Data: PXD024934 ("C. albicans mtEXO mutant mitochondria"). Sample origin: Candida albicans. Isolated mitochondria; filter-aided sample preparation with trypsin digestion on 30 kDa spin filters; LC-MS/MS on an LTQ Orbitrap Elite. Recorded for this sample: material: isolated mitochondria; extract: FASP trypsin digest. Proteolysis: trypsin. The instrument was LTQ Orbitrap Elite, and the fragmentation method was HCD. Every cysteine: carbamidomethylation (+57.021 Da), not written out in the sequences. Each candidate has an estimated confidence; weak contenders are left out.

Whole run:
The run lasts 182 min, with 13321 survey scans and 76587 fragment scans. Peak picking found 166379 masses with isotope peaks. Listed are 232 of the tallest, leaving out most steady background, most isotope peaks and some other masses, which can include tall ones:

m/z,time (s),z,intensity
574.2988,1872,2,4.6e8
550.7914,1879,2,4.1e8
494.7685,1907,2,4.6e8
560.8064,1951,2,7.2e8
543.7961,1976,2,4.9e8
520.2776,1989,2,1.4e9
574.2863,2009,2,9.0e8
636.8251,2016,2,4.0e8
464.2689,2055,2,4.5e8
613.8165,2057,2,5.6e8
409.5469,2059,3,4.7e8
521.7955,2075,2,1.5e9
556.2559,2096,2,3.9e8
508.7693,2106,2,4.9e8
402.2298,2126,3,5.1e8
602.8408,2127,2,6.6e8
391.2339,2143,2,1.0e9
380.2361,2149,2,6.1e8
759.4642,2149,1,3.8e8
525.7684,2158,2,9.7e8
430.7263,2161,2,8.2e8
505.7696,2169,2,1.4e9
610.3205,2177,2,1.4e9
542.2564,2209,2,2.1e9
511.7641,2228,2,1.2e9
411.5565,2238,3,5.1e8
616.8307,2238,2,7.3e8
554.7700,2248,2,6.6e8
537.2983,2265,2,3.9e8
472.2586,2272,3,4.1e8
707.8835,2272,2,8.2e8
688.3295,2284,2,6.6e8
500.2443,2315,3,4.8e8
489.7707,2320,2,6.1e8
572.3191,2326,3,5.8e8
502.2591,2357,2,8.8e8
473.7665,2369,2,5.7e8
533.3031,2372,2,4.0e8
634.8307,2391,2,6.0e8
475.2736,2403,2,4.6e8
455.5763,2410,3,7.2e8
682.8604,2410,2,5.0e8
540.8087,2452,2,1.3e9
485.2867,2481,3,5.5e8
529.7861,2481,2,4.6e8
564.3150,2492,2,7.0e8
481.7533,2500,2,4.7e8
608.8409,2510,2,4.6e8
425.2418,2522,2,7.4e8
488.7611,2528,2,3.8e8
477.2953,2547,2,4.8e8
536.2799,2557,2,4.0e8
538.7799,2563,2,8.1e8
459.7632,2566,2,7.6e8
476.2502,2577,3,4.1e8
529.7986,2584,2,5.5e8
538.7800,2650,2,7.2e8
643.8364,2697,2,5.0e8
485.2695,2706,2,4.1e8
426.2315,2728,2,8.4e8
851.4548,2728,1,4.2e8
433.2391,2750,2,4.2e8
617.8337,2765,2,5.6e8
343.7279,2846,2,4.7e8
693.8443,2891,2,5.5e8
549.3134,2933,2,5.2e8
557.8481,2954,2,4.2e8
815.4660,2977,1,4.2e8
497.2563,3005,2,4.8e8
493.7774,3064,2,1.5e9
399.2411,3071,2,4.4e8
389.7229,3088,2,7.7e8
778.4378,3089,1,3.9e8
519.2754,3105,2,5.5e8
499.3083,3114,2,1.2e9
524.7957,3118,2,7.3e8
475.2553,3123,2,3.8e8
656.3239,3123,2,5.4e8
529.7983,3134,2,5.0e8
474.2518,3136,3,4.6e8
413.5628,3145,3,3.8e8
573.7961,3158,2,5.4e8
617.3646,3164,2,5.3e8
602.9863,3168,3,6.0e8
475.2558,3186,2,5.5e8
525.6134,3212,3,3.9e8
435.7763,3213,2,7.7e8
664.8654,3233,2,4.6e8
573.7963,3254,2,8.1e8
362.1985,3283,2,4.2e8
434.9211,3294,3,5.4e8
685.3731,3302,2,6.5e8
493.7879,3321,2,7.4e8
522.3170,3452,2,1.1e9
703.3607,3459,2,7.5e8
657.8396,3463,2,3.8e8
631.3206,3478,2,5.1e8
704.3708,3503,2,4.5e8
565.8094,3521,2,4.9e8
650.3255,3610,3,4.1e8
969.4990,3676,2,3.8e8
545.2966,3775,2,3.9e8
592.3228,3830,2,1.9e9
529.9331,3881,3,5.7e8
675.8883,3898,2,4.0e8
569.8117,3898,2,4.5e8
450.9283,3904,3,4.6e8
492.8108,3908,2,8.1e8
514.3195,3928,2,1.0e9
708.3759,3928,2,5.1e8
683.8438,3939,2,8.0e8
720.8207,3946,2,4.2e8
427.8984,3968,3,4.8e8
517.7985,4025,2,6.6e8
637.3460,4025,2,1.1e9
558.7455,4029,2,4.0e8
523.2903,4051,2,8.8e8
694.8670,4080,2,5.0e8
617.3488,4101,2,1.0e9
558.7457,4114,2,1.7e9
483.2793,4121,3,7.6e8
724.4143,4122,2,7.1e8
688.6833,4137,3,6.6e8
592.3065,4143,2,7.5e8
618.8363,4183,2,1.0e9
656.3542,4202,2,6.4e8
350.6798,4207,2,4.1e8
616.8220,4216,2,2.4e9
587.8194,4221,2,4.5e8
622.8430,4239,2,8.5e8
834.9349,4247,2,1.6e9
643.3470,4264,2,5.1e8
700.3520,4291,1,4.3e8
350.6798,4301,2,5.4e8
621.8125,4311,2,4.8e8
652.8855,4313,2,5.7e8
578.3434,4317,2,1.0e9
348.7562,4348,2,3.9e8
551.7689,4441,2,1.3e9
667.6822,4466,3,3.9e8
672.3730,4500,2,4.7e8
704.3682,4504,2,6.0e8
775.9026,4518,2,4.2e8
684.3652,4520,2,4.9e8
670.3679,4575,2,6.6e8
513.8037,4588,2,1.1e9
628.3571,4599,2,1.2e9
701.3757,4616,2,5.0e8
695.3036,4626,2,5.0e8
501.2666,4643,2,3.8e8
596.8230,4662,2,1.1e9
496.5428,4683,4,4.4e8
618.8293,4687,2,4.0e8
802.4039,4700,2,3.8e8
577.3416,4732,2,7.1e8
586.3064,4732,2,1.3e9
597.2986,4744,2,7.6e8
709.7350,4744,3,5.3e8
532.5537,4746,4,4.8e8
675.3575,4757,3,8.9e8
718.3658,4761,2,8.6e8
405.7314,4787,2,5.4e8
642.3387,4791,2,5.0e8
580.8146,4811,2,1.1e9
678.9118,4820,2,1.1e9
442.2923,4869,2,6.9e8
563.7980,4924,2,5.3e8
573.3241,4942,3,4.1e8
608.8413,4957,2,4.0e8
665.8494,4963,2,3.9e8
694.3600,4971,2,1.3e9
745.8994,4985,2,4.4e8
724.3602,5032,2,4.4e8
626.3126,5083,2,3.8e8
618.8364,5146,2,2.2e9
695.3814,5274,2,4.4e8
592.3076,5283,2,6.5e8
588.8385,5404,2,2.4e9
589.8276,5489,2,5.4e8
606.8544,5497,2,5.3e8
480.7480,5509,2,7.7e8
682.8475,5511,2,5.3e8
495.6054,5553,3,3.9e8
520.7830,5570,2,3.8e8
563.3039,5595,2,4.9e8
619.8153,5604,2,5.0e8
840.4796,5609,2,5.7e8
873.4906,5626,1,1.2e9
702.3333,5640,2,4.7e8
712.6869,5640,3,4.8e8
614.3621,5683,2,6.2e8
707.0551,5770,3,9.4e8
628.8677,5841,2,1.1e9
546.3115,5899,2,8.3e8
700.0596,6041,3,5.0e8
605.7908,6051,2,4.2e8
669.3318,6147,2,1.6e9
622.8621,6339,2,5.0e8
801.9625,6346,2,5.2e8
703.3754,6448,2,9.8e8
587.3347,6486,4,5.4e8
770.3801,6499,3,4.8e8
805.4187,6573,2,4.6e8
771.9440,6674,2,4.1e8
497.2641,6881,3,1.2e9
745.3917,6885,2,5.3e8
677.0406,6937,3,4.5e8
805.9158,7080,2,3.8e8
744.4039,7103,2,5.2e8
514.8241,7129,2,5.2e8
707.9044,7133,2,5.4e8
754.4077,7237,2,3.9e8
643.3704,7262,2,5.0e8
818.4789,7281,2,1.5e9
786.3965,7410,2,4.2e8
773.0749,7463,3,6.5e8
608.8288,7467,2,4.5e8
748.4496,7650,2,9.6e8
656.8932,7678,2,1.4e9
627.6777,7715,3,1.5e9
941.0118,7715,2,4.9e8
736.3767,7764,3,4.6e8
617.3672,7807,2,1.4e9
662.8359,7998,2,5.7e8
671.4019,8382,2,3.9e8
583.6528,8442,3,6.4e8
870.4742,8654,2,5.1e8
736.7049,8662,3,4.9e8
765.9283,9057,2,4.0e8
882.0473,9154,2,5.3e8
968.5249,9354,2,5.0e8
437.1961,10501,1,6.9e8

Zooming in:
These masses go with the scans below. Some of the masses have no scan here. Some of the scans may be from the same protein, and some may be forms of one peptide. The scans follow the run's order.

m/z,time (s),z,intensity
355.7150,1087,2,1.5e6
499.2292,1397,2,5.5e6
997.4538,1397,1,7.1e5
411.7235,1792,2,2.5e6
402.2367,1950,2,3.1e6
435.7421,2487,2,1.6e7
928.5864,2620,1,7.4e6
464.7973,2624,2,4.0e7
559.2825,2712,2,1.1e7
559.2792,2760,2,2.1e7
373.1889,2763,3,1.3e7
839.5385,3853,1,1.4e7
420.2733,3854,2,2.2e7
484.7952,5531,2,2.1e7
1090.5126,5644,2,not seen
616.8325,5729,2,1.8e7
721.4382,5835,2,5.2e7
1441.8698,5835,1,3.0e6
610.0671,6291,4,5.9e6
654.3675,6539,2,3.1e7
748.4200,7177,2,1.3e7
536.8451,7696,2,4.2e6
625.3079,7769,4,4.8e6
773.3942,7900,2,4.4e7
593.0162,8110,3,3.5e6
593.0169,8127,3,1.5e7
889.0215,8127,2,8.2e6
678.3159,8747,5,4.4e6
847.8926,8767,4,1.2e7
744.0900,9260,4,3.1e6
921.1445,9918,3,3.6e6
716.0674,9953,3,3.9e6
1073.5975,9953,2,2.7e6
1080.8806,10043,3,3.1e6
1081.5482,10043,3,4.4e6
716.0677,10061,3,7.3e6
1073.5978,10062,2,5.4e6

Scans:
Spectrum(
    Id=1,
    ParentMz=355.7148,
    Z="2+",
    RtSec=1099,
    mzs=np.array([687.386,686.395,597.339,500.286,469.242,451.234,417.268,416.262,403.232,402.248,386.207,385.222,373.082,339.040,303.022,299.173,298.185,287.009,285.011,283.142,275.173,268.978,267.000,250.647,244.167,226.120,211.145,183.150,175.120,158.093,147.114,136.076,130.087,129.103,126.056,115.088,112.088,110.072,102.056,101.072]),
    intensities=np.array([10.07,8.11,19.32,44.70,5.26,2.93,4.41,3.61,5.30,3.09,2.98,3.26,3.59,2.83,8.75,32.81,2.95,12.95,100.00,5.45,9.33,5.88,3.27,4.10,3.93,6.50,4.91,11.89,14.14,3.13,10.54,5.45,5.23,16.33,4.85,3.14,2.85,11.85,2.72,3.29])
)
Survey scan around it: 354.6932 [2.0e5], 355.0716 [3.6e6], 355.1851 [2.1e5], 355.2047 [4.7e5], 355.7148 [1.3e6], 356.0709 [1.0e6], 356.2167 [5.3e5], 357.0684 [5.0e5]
Peak identities: {"y1": 147.114, "y3": 275.173, "y4": 403.232, "y5": 500.286, "y5^2": 250.647, "y6": 597.339, "y6^2": 299.173, "b2": 211.145, "y1-H2O": 129.103, "y1-NH3": 130.087, "y4-H2O": 385.222, "y4-NH3": 386.207, "a2": 183.150, "internal PQG": 283.142, "internal PPQGA": 451.234, "imm(Q)": 101.072}
Candidates:
#1 IPPQGAK - almost certain
Protein: Tom6p (TOM6, A0A1D8PJC1)

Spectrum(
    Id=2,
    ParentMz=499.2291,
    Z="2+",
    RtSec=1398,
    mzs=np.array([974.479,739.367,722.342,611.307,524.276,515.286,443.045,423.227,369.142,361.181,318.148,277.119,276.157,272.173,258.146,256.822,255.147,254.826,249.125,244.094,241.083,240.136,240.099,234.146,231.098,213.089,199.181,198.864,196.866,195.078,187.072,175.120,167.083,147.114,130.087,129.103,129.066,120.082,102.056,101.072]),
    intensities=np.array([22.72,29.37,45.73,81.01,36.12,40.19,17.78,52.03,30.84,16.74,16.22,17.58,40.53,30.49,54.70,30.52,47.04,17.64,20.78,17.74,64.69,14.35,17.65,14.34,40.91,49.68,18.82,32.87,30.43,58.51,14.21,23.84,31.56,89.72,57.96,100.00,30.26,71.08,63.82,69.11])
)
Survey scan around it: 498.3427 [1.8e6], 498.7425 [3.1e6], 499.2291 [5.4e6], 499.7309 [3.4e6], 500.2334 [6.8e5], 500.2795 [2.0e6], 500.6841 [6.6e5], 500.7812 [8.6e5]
Peak identities: {"y1": 147.114, "y2": 276.157, "y3": 423.227, "y4": 524.276, "y5": 611.307, "y6": 739.367, "y1-H2O": 129.103, "y1-NH3": 130.087, "y2-H2O": 258.146, "y6-NH3": 722.342, "y6-H2O^2": 361.181, "b2-H2O": 241.083, "b3-H2O": 369.142, "a1": 102.056, "a2": 231.098, "internal TF": 249.125, "internal FE": 277.119, "imm(Q)": 101.072, "imm(F)": 120.082}
Candidates:
#1 EEQSTFEK - almost certain
Protein: Tom6p (TOM6, A0A1D8PJC1)

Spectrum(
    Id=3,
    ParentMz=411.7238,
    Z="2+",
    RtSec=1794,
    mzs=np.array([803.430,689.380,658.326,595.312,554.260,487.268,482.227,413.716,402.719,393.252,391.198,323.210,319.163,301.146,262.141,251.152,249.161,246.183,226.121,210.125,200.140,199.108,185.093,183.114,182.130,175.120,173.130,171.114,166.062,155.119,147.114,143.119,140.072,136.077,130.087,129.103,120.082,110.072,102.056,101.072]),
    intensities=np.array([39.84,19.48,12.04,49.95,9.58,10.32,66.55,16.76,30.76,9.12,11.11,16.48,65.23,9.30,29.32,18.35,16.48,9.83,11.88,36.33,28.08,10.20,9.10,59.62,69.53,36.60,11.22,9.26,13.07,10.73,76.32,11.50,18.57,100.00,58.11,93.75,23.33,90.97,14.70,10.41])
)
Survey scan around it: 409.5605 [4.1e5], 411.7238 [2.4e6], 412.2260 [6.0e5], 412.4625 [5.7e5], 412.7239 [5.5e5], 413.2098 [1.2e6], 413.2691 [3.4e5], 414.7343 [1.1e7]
Peak identities: {"y1": 147.114, "y2": 262.141, "y3": 319.163, "y4": 482.227, "y5": 595.312, "y1-H2O": 129.103, "y1-NH3": 130.087, "b2-H2O": 210.125, "b3-H2O": 323.210, "b6-H2O": 658.326, "a1": 101.072, "a2": 200.140, "p-H2O^2": 402.719, "imm(Y)": 136.077}
Candidates:
#1 QVLYGDK - almost certain
Protein: Mitochondrial thiamine pyrophosphate carrier 1 (ANT1, Q5AAQ7)

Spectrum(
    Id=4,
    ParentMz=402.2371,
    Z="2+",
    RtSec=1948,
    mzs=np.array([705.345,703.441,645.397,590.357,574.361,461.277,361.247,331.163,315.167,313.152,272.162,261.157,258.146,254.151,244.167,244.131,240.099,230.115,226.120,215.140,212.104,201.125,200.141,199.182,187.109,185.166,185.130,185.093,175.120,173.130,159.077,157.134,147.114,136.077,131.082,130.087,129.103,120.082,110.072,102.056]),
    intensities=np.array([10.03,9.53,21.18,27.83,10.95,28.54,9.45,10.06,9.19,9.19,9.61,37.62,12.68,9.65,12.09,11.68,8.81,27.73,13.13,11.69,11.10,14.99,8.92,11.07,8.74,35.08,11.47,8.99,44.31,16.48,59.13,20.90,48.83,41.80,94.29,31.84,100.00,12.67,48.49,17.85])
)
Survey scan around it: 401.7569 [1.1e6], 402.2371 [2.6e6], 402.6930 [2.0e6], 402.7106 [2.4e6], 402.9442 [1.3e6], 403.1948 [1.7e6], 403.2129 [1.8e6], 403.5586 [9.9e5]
Peak identities: {"y1": 147.114, "y2": 261.157, "y4": 461.277, "y5": 574.361, "y6": 645.397, "b2": 159.077, "b3": 230.115, "y1-H2O": 129.103, "y1-NH3": 130.087, "y2-NH3": 244.131, "b3-H2O": 212.104, "a2": 131.082, "internal AI-CO": 157.134, "internal IS-CO": 173.130, "internal AI": 185.130, "internal IS": 201.125, "internal AIS-H2O": 254.151, "internal AIS": 272.162, "internal SIN": 315.167}
Candidates:
#1 SAAISINK - almost certain
Protein: Uridine kinase (CAALFM_C105650WA, Q5A9Z7)

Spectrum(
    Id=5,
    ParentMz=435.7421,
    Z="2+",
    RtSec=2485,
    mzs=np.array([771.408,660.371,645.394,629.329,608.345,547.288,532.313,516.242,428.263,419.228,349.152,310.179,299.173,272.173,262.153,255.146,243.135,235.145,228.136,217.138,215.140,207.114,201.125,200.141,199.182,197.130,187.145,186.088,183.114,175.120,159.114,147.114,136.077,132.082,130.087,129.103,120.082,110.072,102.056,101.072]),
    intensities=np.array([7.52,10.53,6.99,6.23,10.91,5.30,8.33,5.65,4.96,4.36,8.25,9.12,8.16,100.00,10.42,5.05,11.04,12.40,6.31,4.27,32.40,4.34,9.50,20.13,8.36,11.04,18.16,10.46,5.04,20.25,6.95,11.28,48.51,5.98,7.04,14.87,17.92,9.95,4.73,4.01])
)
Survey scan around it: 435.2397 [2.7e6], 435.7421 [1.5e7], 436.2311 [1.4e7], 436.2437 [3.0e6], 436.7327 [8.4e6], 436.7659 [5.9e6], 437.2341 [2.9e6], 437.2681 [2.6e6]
Peak identities: {"y1": 147.114, "y2": 310.179, "y5": 608.345, "y6": 771.408, "y1-H2O": 129.103, "y1-NH3": 130.087, "a2": 235.145, "internal ANL": 299.173, "internal YAN": 349.152, "imm(Y)": 136.077}
Candidates:
#1 VYANLYK - almost certain
Protein: Mitochondrial thiamine pyrophosphate carrier 1 (ANT1, Q5AAQ7)

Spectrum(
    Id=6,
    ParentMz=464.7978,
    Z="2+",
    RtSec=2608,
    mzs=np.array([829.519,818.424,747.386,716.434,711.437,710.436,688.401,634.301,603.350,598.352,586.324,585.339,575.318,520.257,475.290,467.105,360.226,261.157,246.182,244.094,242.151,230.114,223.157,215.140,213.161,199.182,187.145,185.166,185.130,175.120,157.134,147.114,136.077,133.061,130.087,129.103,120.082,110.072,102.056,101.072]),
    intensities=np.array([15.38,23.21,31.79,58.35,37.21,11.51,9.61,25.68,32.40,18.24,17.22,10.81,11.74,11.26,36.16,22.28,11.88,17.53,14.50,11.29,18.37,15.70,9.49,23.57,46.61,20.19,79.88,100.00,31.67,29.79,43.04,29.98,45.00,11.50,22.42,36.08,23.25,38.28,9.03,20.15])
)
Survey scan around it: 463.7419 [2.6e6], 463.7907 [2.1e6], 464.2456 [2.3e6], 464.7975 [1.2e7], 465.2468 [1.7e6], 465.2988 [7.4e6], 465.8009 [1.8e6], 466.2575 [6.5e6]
Peak identities: {"y1": 147.114, "y2": 246.182, "y4": 475.290, "y5": 603.350, "y6": 716.434, "y7": 829.519, "b2": 213.161, "y1-H2O": 129.103, "y1-NH3": 130.087, "y5-H2O": 585.339, "y5-NH3": 586.324, "a2": 185.166, "imm(Q)": 101.072}
Candidates:
#1 VLIQTQVK - almost certain
Protein: Mitochondrial thiamine pyrophosphate carrier 1 (ANT1, Q5AAQ7)

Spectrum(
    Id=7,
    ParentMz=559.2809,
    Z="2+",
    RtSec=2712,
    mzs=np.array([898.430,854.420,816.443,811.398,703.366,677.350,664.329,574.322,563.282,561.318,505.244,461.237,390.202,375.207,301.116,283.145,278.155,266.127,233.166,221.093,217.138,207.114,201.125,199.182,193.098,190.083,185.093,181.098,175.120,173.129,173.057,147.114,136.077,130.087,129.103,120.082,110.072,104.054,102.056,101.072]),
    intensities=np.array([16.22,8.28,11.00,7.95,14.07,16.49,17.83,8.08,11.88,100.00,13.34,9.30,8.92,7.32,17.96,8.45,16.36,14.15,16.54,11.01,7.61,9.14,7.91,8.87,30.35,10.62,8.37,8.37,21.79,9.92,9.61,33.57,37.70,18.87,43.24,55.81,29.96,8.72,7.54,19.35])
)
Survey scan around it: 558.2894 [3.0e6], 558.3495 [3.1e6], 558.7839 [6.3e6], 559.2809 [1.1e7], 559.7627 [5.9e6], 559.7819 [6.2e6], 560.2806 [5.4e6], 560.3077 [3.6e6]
Peak identities: {"y1": 147.114, "y2": 278.155, "b3": 266.127, "y1-H2O": 129.103, "y1-NH3": 130.087, "a2": 101.072, "imm(M)": 104.054, "imm(H)": 110.072, "imm(F)": 120.082}
Candidates:
#1 AGHFAQLDMK - highly likely
Protein: Aha1p (AHA1, A0A1D8PU72)
Likely also present: GYSFTTSAER/2 at m/z 559.76, with y1 175.120, b2 221.093, y5 563.282, y6 664.329, y7 811.398, y8 898.430

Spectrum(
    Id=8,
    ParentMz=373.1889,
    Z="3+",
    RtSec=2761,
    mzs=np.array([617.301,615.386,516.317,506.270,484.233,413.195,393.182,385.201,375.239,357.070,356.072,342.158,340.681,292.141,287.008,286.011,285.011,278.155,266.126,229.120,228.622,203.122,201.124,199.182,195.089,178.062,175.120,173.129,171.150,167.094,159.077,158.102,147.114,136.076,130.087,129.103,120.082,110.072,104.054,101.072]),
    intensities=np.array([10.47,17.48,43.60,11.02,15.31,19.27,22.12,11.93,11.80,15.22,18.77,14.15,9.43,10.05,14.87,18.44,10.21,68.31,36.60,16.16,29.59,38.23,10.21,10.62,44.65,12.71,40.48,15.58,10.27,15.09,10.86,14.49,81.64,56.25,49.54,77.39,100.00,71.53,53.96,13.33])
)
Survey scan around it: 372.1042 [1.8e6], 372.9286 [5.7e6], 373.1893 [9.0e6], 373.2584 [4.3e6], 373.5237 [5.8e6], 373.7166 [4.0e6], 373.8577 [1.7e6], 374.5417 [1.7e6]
The same neutral mass as scan 7, in a different charge state. Shared peaks include scan 7's b3, y1 and y2.
Peak identities: {"y1": 147.114, "y2": 278.155, "y3": 393.182, "y4": 506.270, "b3": 266.126, "b4": 413.195, "b5": 484.233, "y1-H2O": 129.103, "y1-NH3": 130.087, "y5-NH3": 617.301, "a2": 101.072, "a4": 385.201, "internal GH-CO": 167.094, "internal GH": 195.089, "internal LD-CO": 201.124, "internal LD": 229.120, "internal GHF": 342.158, "imm(M)": 104.054, "imm(H)": 110.072, "imm(F)": 120.082}
Candidates:
#1 AGHFAQLDMK - almost certain
Protein: Aha1p (AHA1, A0A1D8PU72)

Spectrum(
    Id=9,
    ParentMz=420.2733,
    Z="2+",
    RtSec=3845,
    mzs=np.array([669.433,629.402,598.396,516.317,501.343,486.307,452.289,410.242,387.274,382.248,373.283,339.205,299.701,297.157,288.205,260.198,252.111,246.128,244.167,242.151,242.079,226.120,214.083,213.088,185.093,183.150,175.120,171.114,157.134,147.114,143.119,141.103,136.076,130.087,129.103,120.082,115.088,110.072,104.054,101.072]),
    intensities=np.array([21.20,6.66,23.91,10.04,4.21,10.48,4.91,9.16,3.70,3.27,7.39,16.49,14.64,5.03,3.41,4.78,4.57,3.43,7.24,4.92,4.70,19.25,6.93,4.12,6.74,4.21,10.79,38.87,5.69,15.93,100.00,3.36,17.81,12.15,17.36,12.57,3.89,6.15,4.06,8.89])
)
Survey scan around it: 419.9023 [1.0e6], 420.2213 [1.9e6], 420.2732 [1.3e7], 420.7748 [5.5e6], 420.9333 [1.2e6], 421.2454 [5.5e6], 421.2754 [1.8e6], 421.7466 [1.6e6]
Peak identities: {"y1": 147.114, "y2": 260.198, "y3": 373.283, "y4": 501.343, "y5": 598.396, "y5^2": 299.701, "y6": 669.433, "b2": 171.114, "b3": 242.151, "b4": 339.205, "y1-H2O": 129.103, "y1-NH3": 130.087, "a2": 143.119, "internal PQ": 226.120, "internal APQ": 297.157, "internal IAPQ": 410.242, "internal PQLL": 452.289, "imm(Q)": 101.072}
Candidates:
#1 GIAPQLLK - almost certain
Protein: Mitochondrial thiamine pyrophosphate carrier 1 (ANT1, Q5AAQ7)

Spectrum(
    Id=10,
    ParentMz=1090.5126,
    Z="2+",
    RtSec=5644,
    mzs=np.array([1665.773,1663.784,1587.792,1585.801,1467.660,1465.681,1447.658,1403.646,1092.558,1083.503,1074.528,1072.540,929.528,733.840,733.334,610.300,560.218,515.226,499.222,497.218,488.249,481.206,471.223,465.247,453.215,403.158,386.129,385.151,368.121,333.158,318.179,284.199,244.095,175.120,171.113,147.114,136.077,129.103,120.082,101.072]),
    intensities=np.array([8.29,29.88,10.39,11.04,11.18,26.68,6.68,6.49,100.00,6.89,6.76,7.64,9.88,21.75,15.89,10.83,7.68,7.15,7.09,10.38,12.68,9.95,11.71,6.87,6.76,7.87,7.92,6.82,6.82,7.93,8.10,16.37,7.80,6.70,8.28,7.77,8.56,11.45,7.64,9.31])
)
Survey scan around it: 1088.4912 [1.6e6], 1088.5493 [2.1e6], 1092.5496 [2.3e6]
Peak identities: {"y1": 147.114, "y13": 1465.681, "y15": 1663.784, "b5": 403.158, "y1-H2O": 129.103, "y13-H2O": 1447.658, "b5-H2O": 385.151, "b5-NH3": 386.129, "b6-NH3": 499.222, "imm(Y)": 136.077}
Candidates:
#1 SGSNGIPTPPSESDLEDSVYK at M+1 - about even
Protein: Mitochondrial thiamine pyrophosphate carrier 1 (ANT1, Q5AAQ7), if the peptide is right

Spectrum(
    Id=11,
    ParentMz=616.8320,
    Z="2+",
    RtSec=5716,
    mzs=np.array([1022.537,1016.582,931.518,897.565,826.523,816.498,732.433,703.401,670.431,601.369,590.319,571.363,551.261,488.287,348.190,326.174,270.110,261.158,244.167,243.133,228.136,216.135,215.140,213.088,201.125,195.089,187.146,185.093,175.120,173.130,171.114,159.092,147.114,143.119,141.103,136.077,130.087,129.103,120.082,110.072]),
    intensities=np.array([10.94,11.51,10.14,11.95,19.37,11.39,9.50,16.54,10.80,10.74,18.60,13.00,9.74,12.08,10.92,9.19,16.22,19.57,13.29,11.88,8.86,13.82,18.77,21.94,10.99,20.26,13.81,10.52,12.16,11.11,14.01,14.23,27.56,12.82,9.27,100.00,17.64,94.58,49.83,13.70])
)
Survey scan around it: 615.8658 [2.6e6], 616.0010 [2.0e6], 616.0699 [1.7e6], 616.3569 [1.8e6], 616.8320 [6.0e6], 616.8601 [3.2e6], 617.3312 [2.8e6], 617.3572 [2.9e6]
Peak identities: {"y1": 147.114, "y3": 348.190, "y5": 590.319, "y6": 703.401, "y7": 816.498, "y8": 931.518, "y1-H2O": 129.103, "y1-NH3": 130.087, "y2-H2O": 216.135, "internal GPD": 270.110, "internal PDL": 326.174, "imm(F)": 120.082}
Candidates:
#1 FGPDLIEINSK - almost certain
Protein: Aha1p (AHA1, A0A1D8PU72)

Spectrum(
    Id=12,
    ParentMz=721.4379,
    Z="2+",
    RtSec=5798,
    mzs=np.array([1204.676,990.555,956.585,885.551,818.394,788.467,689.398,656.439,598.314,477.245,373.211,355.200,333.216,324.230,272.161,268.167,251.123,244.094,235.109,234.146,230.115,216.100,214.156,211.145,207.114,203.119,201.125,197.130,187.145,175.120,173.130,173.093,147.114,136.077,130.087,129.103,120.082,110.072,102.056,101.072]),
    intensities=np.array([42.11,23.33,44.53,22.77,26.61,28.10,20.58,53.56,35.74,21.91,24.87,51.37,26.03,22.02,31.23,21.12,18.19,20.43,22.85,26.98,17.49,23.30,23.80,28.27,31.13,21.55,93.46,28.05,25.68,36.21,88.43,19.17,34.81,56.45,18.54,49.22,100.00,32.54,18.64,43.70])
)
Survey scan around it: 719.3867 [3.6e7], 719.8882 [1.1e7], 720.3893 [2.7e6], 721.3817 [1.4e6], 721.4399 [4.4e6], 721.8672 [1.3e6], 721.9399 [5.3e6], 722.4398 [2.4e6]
Peak identities: {"y1": 147.114, "y2": 234.146, "y3": 333.216, "y6": 656.439, "y8": 885.551, "y9": 956.585, "b2": 201.125, "b3": 272.161, "b4": 373.211, "y1-H2O": 129.103, "y1-NH3": 130.087, "b4-H2O": 355.200, "a2": 173.130, "internal PLI": 324.230, "imm(Q)": 101.072}
Candidates:
#1 SLATIATQPLIVSK - almost certain
Protein: Mitochondrial thiamine pyrophosphate carrier 1 (ANT1, Q5AAQ7)

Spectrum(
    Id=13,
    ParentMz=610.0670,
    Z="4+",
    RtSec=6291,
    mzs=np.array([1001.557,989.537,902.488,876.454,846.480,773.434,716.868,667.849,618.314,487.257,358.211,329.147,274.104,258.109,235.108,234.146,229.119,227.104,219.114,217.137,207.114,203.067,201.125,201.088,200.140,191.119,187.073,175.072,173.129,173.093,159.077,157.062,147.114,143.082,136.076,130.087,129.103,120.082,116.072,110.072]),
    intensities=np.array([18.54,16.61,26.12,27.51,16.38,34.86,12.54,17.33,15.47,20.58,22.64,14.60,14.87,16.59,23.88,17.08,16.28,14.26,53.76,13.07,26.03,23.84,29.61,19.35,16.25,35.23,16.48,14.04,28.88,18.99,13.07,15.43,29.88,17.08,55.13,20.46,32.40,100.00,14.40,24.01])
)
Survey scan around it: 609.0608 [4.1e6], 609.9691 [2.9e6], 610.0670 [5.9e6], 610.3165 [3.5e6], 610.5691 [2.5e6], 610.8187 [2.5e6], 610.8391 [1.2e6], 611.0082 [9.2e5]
Peak identities: {"y1": 147.114, "y2": 234.146, "y12^2": 667.849, "b6": 618.314, "y1-H2O": 129.103, "y1-NH3": 130.087, "imm(H)": 110.072}
Candidates:
#1 STTTNIDAVSIVSILHNHANDSK - about even
Protein: ADP-ribose diphosphatase (YSA1, Q5ADP5), if the peptide is right

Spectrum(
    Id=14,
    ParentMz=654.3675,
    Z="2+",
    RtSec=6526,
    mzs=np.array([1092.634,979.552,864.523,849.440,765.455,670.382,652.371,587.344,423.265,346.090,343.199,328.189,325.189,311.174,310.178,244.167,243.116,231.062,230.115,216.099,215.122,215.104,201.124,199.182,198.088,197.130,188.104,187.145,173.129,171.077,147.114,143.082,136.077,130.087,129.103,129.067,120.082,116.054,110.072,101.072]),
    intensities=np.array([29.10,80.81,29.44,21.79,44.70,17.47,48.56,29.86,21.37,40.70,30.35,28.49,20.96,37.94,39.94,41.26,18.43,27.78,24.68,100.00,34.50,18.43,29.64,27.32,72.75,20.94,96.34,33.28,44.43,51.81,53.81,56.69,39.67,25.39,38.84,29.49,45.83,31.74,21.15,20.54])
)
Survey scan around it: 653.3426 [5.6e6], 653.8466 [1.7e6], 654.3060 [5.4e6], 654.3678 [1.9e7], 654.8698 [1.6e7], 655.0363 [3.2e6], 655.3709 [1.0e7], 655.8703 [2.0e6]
Peak identities: {"y1": 147.114, "y2": 310.178, "y3": 423.265, "y5": 652.371, "y6": 765.455, "y7": 864.523, "y8": 979.552, "y9": 1092.634, "b2": 216.099, "y1-H2O": 129.103, "y1-NH3": 130.087, "b2-H2O": 198.088, "b3-H2O": 311.174, "a2": 188.104, "internal DV": 215.104, "internal TQ": 230.115, "internal LTQ-H2O": 325.189, "internal IDV": 328.189, "internal LTQ": 343.199, "imm(Q)": 101.072, "imm(Y)": 136.077}
Candidates:
#1 NTIDVLTQIYK - almost certain
Protein: Mitochondrial thiamine pyrophosphate carrier 1 (ANT1, Q5AAQ7)

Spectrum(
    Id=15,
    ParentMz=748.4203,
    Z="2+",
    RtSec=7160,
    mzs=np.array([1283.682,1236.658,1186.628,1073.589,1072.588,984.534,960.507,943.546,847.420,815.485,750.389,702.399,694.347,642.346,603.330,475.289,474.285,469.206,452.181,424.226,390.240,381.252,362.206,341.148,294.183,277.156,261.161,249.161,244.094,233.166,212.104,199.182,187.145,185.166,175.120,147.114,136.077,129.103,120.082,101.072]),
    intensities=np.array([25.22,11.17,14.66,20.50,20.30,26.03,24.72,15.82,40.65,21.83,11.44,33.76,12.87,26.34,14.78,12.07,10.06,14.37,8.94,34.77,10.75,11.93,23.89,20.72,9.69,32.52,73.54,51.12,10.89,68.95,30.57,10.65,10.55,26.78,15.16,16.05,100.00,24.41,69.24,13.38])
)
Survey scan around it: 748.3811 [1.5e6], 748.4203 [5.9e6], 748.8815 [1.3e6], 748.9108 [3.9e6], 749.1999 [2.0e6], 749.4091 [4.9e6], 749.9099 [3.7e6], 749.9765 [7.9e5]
Peak identities: {"y1": 175.120, "y3": 474.285, "y4": 603.330, "y5": 702.399, "y6": 815.485, "y7": 943.546, "y8": 1072.588, "y9": 1186.628, "y10": 1283.682, "y10^2": 642.346, "a2": 185.166, "internal PNE": 341.148, "internal PNEQ": 469.206, "imm(Q)": 101.072}
Candidates:
#1 LVPNEQIVELWR - almost certain
Protein: Aha1p (AHA1, A0A1D8PU72)
Likely also present: FIYLLGADEITNK/2 at m/z 748.91, with y1 147.114, b2 261.161, y3 362.206, b3 424.226, y4 475.289, y8 847.420, y9 960.507, y10 1073.589, b11 1236.658

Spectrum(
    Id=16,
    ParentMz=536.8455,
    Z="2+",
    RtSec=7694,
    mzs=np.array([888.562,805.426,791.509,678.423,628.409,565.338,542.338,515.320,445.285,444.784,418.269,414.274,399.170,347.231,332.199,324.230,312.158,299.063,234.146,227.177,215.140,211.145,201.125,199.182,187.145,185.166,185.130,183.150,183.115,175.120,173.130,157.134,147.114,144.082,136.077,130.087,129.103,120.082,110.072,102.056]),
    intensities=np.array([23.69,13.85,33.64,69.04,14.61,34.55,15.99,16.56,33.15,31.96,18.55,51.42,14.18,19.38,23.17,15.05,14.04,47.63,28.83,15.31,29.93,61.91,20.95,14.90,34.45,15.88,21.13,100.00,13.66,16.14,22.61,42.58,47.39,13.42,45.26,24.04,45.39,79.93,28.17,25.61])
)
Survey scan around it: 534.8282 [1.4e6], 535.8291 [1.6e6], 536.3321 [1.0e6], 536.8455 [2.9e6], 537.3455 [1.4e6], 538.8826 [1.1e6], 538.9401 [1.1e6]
Peak identities: {"y1": 147.114, "y2": 234.146, "y3": 347.231, "y4": 418.269, "y5": 565.338, "y6": 678.423, "y7": 791.509, "y8": 888.562, "y8^2": 444.784, "b2": 185.130, "y1-H2O": 129.103, "y1-NH3": 130.087, "a2": 157.134, "internal PLL": 324.230, "internal LFA": 332.199, "internal LLFA": 445.285, "internal PLLFA": 542.338, "imm(F)": 120.082}
Candidates:
#1 LAPLLFALSK - almost certain
Protein: Uncharacterized protein (CAALFM_C109340CA, A0A1D8PEK0)

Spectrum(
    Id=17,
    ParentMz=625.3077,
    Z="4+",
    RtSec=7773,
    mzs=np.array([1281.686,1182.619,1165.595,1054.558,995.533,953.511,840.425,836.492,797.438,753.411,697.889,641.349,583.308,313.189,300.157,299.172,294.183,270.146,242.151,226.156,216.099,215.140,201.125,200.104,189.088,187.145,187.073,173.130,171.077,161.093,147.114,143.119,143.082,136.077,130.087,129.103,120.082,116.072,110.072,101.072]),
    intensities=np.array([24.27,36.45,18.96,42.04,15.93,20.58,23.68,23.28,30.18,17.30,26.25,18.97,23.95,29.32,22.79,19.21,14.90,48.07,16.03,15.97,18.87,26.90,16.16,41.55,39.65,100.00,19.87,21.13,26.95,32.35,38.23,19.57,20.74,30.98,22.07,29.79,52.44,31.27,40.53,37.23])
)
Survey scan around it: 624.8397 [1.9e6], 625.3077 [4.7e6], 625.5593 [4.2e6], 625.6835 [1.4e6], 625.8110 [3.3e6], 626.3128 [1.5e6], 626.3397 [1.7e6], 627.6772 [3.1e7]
Peak identities: {"y1": 147.114, "y2": 294.183, "b2": 215.140, "y1-H2O": 129.103, "y1-NH3": 130.087, "a2": 187.145, "imm(H)": 110.072, "imm(F)": 120.082, "imm(Y)": 136.077}
Candidates:
#1 TLTNFDYSLLHDVDANHTFFK - about even
Protein: Uncharacterized protein (CAALFM_C109340CA, A0A1D8PEK0), if the peptide is right

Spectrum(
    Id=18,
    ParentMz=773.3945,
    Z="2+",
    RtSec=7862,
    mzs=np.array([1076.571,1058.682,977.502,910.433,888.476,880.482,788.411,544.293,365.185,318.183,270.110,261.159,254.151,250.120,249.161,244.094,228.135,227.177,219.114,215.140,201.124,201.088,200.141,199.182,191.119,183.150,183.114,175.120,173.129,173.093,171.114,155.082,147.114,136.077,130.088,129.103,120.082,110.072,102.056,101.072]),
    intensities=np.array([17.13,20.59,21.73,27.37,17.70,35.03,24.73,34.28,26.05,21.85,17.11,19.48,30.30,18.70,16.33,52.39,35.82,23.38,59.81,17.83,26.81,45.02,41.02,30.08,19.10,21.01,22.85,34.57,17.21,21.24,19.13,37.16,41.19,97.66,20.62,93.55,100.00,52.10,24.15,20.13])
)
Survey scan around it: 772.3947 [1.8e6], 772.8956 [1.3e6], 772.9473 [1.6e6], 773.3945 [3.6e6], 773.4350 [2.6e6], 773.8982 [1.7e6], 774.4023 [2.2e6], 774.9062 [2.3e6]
Peak identities: nothing assigned
Candidates: unknown

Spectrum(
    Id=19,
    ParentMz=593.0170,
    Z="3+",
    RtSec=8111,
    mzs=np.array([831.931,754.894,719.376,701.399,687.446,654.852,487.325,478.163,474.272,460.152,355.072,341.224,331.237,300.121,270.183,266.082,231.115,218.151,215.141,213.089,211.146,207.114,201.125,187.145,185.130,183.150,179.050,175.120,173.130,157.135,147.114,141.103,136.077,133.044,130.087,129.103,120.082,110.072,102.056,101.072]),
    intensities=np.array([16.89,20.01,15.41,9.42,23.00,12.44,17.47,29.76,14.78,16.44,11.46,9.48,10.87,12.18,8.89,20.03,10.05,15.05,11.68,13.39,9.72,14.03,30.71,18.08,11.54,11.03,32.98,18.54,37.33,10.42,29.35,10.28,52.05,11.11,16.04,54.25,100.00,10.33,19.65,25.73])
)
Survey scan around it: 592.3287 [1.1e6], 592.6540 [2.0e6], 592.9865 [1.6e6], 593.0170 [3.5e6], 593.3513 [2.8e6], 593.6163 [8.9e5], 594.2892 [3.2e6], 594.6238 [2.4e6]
Peak identities: {"y1": 147.114, "y2": 218.151, "y3": 331.237, "y5": 487.325, "y7": 687.446, "y1-H2O": 129.103, "y1-NH3": 130.087, "y2-NH3": 201.125, "a1": 101.072, "internal LGV": 270.183, "imm(E)": 102.056, "imm(F)": 120.082}
Candidates:
#1 QFLKPLESFSLGVLAK - highly likely
Protein: Mitochondrial thiamine pyrophosphate carrier 1 (ANT1, Q5AAQ7)

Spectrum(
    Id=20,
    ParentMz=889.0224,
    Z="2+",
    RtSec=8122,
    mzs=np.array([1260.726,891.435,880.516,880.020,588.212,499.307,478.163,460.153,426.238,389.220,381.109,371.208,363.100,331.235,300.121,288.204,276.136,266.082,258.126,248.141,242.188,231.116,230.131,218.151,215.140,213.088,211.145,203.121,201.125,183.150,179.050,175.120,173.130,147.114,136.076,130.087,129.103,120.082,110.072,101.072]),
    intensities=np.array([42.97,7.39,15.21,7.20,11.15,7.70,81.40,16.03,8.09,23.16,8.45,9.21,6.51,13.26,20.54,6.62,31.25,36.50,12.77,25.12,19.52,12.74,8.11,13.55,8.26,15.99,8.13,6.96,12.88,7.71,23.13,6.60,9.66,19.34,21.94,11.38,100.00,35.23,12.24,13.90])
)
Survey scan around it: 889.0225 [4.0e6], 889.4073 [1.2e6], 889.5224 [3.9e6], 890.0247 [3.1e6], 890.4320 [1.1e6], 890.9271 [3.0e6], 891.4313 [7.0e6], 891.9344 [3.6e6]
The same neutral mass as scan 19, at another charge and at about the same time. Recurring here: that scan's y1, y2 and y3.
Peak identities: {"y1": 147.114, "y2": 218.151, "y3": 331.235, "y12": 1260.726, "b2": 276.136, "b3": 389.220, "y1-H2O": 129.103, "y1-NH3": 130.087, "y2-NH3": 201.125, "b2-H2O": 258.126, "b3-H2O": 371.208, "b4-H2O": 499.307, "a1": 101.072, "a2": 248.141, "p-H2O^2": 880.020, "p-NH3^2": 880.516, "imm(F)": 120.082}
Candidates:
#1 QFLKPLESFSLGVLAK - highly likely
Protein: Mitochondrial thiamine pyrophosphate carrier 1 (ANT1, Q5AAQ7)

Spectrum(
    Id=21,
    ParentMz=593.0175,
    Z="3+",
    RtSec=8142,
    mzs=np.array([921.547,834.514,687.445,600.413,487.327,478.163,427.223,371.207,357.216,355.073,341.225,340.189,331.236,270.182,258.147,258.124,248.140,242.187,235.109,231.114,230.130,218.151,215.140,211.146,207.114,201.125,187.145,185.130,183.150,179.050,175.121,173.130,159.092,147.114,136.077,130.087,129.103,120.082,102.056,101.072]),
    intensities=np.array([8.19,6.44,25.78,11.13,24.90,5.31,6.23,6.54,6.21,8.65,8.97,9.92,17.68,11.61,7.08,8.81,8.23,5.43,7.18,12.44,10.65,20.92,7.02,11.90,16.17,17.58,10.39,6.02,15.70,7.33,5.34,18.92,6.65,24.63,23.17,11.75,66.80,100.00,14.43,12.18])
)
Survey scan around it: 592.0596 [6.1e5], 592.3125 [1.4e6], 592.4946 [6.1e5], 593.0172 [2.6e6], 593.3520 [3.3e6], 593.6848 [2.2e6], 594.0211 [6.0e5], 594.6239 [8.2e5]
The same neutral mass as scan 20, at another charge and at about the same time. Recurring here: that scan's y1, y2 and y3.
Peak identities: {"y1": 147.114, "y2": 218.151, "y3": 331.236, "y5": 487.327, "y6": 600.413, "y7": 687.445, "y8": 834.514, "y9": 921.547, "y1-H2O": 129.103, "y1-NH3": 130.087, "y2-NH3": 201.125, "b2-H2O": 258.124, "b3-H2O": 371.207, "a1": 101.072, "a2": 248.140, "internal PL-CO": 183.150, "internal LA": 185.130, "internal SF-CO": 207.114, "internal PL": 211.146, "internal SF": 235.109, "internal LK": 242.187, "internal SLG": 258.147, "internal LGV": 270.182, "internal PLE": 340.189, "internal SLGV": 357.216, "internal PLES": 427.223, "imm(E)": 102.056, "imm(F)": 120.082}
Candidates:
#1 QFLKPLESFSLGVLAK - almost certain
Protein: Mitochondrial thiamine pyrophosphate carrier 1 (ANT1, Q5AAQ7)

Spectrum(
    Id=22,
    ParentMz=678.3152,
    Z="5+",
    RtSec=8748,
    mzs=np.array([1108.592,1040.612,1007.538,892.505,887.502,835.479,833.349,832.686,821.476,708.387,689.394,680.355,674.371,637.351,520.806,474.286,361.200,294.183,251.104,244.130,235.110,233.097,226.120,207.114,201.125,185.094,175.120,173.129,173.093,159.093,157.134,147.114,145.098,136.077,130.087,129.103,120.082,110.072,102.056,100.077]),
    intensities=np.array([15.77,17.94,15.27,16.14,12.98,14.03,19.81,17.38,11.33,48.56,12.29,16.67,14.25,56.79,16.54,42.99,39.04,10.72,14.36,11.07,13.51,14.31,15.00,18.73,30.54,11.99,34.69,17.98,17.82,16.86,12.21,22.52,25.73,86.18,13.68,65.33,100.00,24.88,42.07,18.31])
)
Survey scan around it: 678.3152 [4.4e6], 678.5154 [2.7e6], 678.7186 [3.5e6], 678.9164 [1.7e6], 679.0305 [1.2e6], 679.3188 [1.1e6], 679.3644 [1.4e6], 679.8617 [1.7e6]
Peak identities: {"y1": 175.120, "y2": 361.200, "y3": 474.286, "y4": 637.351, "y5": 708.387, "y6": 821.476, "y7": 892.505, "y8": 1007.538, "y9": 1108.592, "b2": 173.093, "b21^3": 832.686, "a2": 145.098, "internal AY-CO": 207.114, "internal AY": 235.110, "internal DK": 244.130, "imm(E)": 102.056, "imm(H)": 110.072, "imm(F)": 120.082, "imm(Y)": 136.077, "imm(W)": 159.093}
Candidates:
#1 ATDKNTEEDDEEDIKFDHFTDALAYLWR - highly likely
Protein: Mitochondrial thiamine pyrophosphate carrier 1 (ANT1, Q5AAQ7)

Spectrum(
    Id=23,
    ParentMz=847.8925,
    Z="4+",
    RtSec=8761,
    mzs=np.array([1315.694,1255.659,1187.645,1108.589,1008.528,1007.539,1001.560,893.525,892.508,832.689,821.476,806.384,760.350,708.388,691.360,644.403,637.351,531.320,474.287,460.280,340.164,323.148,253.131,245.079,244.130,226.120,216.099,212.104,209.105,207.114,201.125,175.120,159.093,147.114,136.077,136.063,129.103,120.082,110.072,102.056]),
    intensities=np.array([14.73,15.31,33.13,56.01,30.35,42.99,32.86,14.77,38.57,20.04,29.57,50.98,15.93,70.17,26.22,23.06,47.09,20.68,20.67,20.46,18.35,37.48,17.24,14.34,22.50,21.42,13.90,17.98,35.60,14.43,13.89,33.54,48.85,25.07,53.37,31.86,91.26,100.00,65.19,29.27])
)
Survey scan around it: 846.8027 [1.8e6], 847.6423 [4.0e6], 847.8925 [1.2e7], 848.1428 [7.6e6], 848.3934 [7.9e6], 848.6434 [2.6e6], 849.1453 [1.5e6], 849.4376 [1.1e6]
Peak identities: {"y1": 175.120, "y3": 474.287, "y4": 637.351, "y5": 708.388, "y6": 821.476, "y7": 892.508, "y8": 1007.539, "y9": 1108.589, "y10": 1255.659, "b7": 760.350, "b21^3": 832.689, "y5-NH3": 691.360, "internal NT": 216.099, "internal DK": 244.130, "internal ED": 245.079, "imm(E)": 102.056, "imm(H)": 110.072, "imm(F)": 120.082, "imm(Y)": 136.077, "imm(W)": 159.093}
Candidates:
#1 ATDKNTEEDDEEDIKFDHFTDALAYLWR at M+1 - highly likely
Protein: Mitochondrial thiamine pyrophosphate carrier 1 (ANT1, Q5AAQ7)

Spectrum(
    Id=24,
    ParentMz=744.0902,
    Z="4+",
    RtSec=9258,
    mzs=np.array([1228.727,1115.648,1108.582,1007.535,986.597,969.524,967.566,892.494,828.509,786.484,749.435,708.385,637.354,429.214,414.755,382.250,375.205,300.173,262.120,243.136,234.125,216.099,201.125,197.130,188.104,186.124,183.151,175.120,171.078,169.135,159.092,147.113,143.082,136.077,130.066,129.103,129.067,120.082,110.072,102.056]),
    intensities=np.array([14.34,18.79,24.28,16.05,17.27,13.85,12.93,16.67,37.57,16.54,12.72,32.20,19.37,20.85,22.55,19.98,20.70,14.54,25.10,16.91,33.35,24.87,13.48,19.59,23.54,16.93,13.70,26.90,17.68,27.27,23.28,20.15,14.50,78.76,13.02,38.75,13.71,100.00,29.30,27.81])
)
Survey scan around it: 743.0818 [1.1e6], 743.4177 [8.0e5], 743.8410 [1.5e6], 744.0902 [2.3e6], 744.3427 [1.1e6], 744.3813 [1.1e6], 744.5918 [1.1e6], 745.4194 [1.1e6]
Peak identities: {"y1": 175.120, "y4": 637.354, "y5": 708.385, "y8": 1007.535, "y9": 1108.582, "b2": 216.099, "a2": 188.104, "internal LW": 300.173, "imm(E)": 102.056, "imm(H)": 110.072, "imm(F)": 120.082, "imm(Y)": 136.077, "imm(W)": 159.092}
Candidates:
#1 NTEEDDEEDIKFDHFTDALAYLWR at M+1 - highly likely
Protein: Mitochondrial thiamine pyrophosphate carrier 1 (ANT1, Q5AAQ7)

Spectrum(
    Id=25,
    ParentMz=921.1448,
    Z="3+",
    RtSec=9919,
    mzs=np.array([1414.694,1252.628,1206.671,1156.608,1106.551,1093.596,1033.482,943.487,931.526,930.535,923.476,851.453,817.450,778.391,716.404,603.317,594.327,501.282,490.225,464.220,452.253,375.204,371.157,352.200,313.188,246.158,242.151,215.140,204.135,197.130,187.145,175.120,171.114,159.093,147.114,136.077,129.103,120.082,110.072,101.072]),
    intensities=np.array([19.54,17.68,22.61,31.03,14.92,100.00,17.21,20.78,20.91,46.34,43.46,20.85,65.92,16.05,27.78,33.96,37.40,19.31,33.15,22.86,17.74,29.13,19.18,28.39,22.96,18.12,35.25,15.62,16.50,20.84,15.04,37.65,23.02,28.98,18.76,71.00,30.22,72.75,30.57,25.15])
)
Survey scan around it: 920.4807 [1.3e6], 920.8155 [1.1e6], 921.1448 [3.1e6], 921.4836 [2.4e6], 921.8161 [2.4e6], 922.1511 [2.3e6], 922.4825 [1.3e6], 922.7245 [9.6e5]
Peak identities: {"y1": 175.120, "y2": 246.158, "y3": 375.204, "y4": 490.225, "y5": 603.317, "y6": 716.404, "y7": 817.450, "y8": 930.535, "y9": 1093.596, "y10": 1206.671, "b2": 215.140, "b3": 352.200, "b5": 594.327, "b14^2": 778.391, "b2-H2O": 197.130, "a2": 187.145, "internal QI": 242.151, "imm(Q)": 101.072, "imm(H)": 110.072, "imm(F)": 120.082, "imm(Y)": 136.077}
Candidates:
#1 TLHLEPSFNTSAEQIYLTLLDEAR - almost certain
Protein: Aha1p (AHA1, A0A1D8PU72)

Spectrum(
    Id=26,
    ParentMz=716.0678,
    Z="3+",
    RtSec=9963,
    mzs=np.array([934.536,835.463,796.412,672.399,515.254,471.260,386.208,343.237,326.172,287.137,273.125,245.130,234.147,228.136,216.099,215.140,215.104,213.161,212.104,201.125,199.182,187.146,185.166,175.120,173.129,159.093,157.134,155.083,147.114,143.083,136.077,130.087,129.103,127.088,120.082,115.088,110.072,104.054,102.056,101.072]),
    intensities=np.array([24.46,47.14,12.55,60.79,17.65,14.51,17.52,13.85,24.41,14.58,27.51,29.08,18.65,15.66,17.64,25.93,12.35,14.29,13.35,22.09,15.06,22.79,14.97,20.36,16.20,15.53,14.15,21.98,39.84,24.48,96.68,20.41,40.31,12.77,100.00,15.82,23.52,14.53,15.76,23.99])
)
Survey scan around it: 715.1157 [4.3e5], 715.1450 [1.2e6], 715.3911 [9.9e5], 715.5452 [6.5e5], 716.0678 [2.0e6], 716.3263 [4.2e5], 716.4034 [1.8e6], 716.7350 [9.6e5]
Peak identities: {"y1": 147.114, "y2": 234.147, "y6": 672.399, "y7": 835.463, "y8": 934.536, "b2": 143.083, "b4": 287.137, "b6": 471.260, "y1-H2O": 129.103, "y1-NH3": 130.087, "b3-H2O": 212.104, "a2": 115.088, "internal ASG": 216.099, "internal PLD": 326.172, "imm(Y)": 136.077}
Candidates:
#1 AASGALASAIANTLVYPLDLSK - highly likely
Protein: Mitochondrial thiamine pyrophosphate carrier 1 (ANT1, Q5AAQ7)

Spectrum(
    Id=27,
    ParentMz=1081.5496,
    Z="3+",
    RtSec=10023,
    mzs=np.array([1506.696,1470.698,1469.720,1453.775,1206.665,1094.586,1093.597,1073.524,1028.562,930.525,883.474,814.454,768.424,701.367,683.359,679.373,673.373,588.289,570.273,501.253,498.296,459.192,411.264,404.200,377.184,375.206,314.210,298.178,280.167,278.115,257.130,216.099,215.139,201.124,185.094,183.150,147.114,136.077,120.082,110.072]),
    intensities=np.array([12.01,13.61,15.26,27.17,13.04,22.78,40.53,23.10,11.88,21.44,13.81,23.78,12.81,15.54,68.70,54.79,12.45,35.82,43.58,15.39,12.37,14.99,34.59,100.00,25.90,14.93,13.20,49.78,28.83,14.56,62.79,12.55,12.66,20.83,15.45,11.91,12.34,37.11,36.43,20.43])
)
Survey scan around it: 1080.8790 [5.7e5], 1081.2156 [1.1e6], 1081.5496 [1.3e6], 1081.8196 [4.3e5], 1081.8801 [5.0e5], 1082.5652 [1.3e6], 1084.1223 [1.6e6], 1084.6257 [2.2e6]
Peak identities: {"y3": 375.206, "y8": 930.525, "y9": 1093.597, "y10": 1206.665, "b2": 278.115, "b9": 1073.524, "imm(H)": 110.072, "imm(F)": 120.082, "imm(Y)": 136.077}
Candidates:
#1 YNTTTLHLEPSFNTSAEQIYLTLLDEAR at M+2 - about even
Protein: Aha1p (AHA1, A0A1D8PU72), if the peptide is right

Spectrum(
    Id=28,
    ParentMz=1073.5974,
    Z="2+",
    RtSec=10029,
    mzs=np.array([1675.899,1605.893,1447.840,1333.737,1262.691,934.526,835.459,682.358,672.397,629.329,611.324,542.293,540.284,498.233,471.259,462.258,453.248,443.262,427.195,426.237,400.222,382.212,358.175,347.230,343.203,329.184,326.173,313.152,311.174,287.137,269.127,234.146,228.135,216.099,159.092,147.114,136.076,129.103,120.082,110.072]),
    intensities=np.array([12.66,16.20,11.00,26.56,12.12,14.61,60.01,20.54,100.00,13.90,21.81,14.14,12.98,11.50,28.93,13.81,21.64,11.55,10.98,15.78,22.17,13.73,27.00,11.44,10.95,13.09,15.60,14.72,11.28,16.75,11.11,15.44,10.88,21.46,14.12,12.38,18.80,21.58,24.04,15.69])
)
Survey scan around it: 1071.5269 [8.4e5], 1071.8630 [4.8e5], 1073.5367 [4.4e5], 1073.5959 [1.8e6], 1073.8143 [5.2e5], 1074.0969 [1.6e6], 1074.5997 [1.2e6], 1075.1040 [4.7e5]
The same neutral mass as scan 26, in a different charge state. Shared peaks include scan 26's b4, b6, y1, y2, y6, y7 and y8.
Peak identities: {"y1": 147.114, "y2": 234.146, "y3": 347.230, "y4": 462.258, "y6": 672.397, "y7": 835.459, "y8": 934.526, "y11": 1262.691, "y12": 1333.737, "b4": 287.137, "b5": 358.175, "b6": 471.259, "b7": 542.293, "b8": 629.329, "y1-H2O": 129.103, "b4-H2O": 269.127, "b6-H2O": 453.248, "b8-H2O": 611.324, "b9-H2O": 682.358, "a6": 443.262, "internal NT": 216.099, "internal NTL-H2O": 311.174, "internal PLD": 326.173, "internal NTL": 329.184, "internal IANT": 400.222, "imm(Y)": 136.076}
Candidates:
#1 AASGALASAIANTLVYPLDLSK - almost certain
Protein: Mitochondrial thiamine pyrophosphate carrier 1 (ANT1, Q5AAQ7)

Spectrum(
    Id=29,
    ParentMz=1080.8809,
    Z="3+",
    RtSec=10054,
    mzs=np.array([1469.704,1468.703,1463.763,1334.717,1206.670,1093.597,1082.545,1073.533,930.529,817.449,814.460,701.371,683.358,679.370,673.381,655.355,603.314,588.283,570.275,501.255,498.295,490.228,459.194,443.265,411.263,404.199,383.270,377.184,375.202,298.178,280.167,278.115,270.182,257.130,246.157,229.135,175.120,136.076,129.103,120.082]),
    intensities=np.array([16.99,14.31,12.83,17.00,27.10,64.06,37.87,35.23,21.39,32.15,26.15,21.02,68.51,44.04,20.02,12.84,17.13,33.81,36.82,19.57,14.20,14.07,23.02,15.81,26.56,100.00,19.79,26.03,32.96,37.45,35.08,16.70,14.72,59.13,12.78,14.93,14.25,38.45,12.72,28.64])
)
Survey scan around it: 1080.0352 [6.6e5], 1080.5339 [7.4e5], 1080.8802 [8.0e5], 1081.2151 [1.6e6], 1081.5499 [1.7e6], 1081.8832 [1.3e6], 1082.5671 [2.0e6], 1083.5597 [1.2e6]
Compared with scan 25, this peptide measures about 479.21 Da heavier. The peaks in common include that scan's y2, y3, y4, y5, y7, y8, y9 and y10. Moved by the same mass: scan 25's b5 to 1073.533 (b9 here).
Peak identities: {"y1": 175.120, "y2": 246.157, "y3": 375.202, "y4": 490.228, "y5": 603.314, "y7": 817.449, "y8": 930.529, "y9": 1093.597, "y10": 1206.670, "b2": 278.115, "b9": 1073.533, "y2-NH3": 229.135, "imm(F)": 120.082, "imm(Y)": 136.076}
Candidates:
#1 YNTTTLHLEPSFNTSAEQIYLTLLDEAR - highly likely
Protein: Aha1p (AHA1, A0A1D8PU72)

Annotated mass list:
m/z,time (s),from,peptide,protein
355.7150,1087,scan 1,IPPQGAK,TOM6
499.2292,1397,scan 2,EEQSTFEK,TOM6
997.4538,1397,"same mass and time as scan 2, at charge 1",EEQSTFEK,TOM6
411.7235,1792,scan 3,QVLYGDK,ANT1
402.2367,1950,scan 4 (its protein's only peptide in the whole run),SAAISINK,Uridine kinase (Q5A9Z7) (rests on one peptide)
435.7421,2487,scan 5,VYANLYK,ANT1
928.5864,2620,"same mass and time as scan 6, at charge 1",VLIQTQVK,ANT1
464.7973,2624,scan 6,VLIQTQVK,ANT1
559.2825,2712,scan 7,AGHFAQLDMK,AHA1
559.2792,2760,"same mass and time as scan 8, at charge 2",AGHFAQLDMK,AHA1
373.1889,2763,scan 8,AGHFAQLDMK,AHA1
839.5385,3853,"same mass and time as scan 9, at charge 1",GIAPQLLK,ANT1
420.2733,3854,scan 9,GIAPQLLK,ANT1
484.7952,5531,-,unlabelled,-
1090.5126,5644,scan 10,SGSNGIPTPPSESDLEDSVYK at M+1 (uncertain),"ANT1, if the peptide is right"
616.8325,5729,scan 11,FGPDLIEINSK,AHA1
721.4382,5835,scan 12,SLATIATQPLIVSK,ANT1
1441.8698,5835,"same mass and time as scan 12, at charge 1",SLATIATQPLIVSK,ANT1
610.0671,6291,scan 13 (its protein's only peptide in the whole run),STTTNIDAVSIVSILHNHANDSK (uncertain),"YSA1, if the peptide is right (rests on one peptide)"
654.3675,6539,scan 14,NTIDVLTQIYK,ANT1
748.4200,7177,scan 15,LVPNEQIVELWR,AHA1
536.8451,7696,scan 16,LAPLLFALSK,Uncharacterized protein (A0A1D8PEK0)
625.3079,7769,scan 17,TLTNFDYSLLHDVDANHTFFK (uncertain),"Uncharacterized protein (A0A1D8PEK0), if the peptide is right"
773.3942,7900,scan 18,unlabelled,-
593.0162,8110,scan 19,QFLKPLESFSLGVLAK,ANT1
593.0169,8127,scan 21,QFLKPLESFSLGVLAK,ANT1
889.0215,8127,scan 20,QFLKPLESFSLGVLAK,ANT1
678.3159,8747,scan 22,ATDKNTEEDDEEDIKFDHFTDALAYLWR,ANT1
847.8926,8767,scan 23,ATDKNTEEDDEEDIKFDHFTDALAYLWR at M+1,ANT1
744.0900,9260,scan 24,NTEEDDEEDIKFDHFTDALAYLWR at M+1,ANT1
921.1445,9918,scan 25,TLHLEPSFNTSAEQIYLTLLDEAR,AHA1
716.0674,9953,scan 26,AASGALASAIANTLVYPLDLSK,ANT1
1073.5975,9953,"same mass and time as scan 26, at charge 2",AASGALASAIANTLVYPLDLSK,ANT1
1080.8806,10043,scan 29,YNTTTLHLEPSFNTSAEQIYLTLLDEAR,AHA1
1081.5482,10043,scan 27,YNTTTLHLEPSFNTSAEQIYLTLLDEAR at M+2 (uncertain),"AHA1, if the peptide is right"
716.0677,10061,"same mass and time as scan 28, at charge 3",AASGALASAIANTLVYPLDLSK,ANT1
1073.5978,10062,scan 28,AASGALASAIANTLVYPLDLSK,ANT1

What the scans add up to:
- Scans 1 and 2: 2 peptides of Tom6p (TOM6, A0A1D8PJC1). These scans cover residues 7-21 of its 56 residues.
- Scans 3, 5, 6, 9, 12, 14, 19, 20, 21, 22, 23, 24, 26 and 28: 10 peptides of Mitochondrial thiamine pyrophosphate carrier 1 (ANT1, Q5AAQ7). These scans cover residues 9-38, 77-87, 122-128, 216-252, 267-294 and 304-311 of its 345 residues. Scan 10 may belong here too.
- Scans 7, 8, 11, 15, 25 and 29: 5 peptides of Aha1p (AHA1, A0A1D8PU72). These scans cover residues 136-146, 210-237, 273-284 and 290-299 of its 346 residues. Scan 27 may belong here too.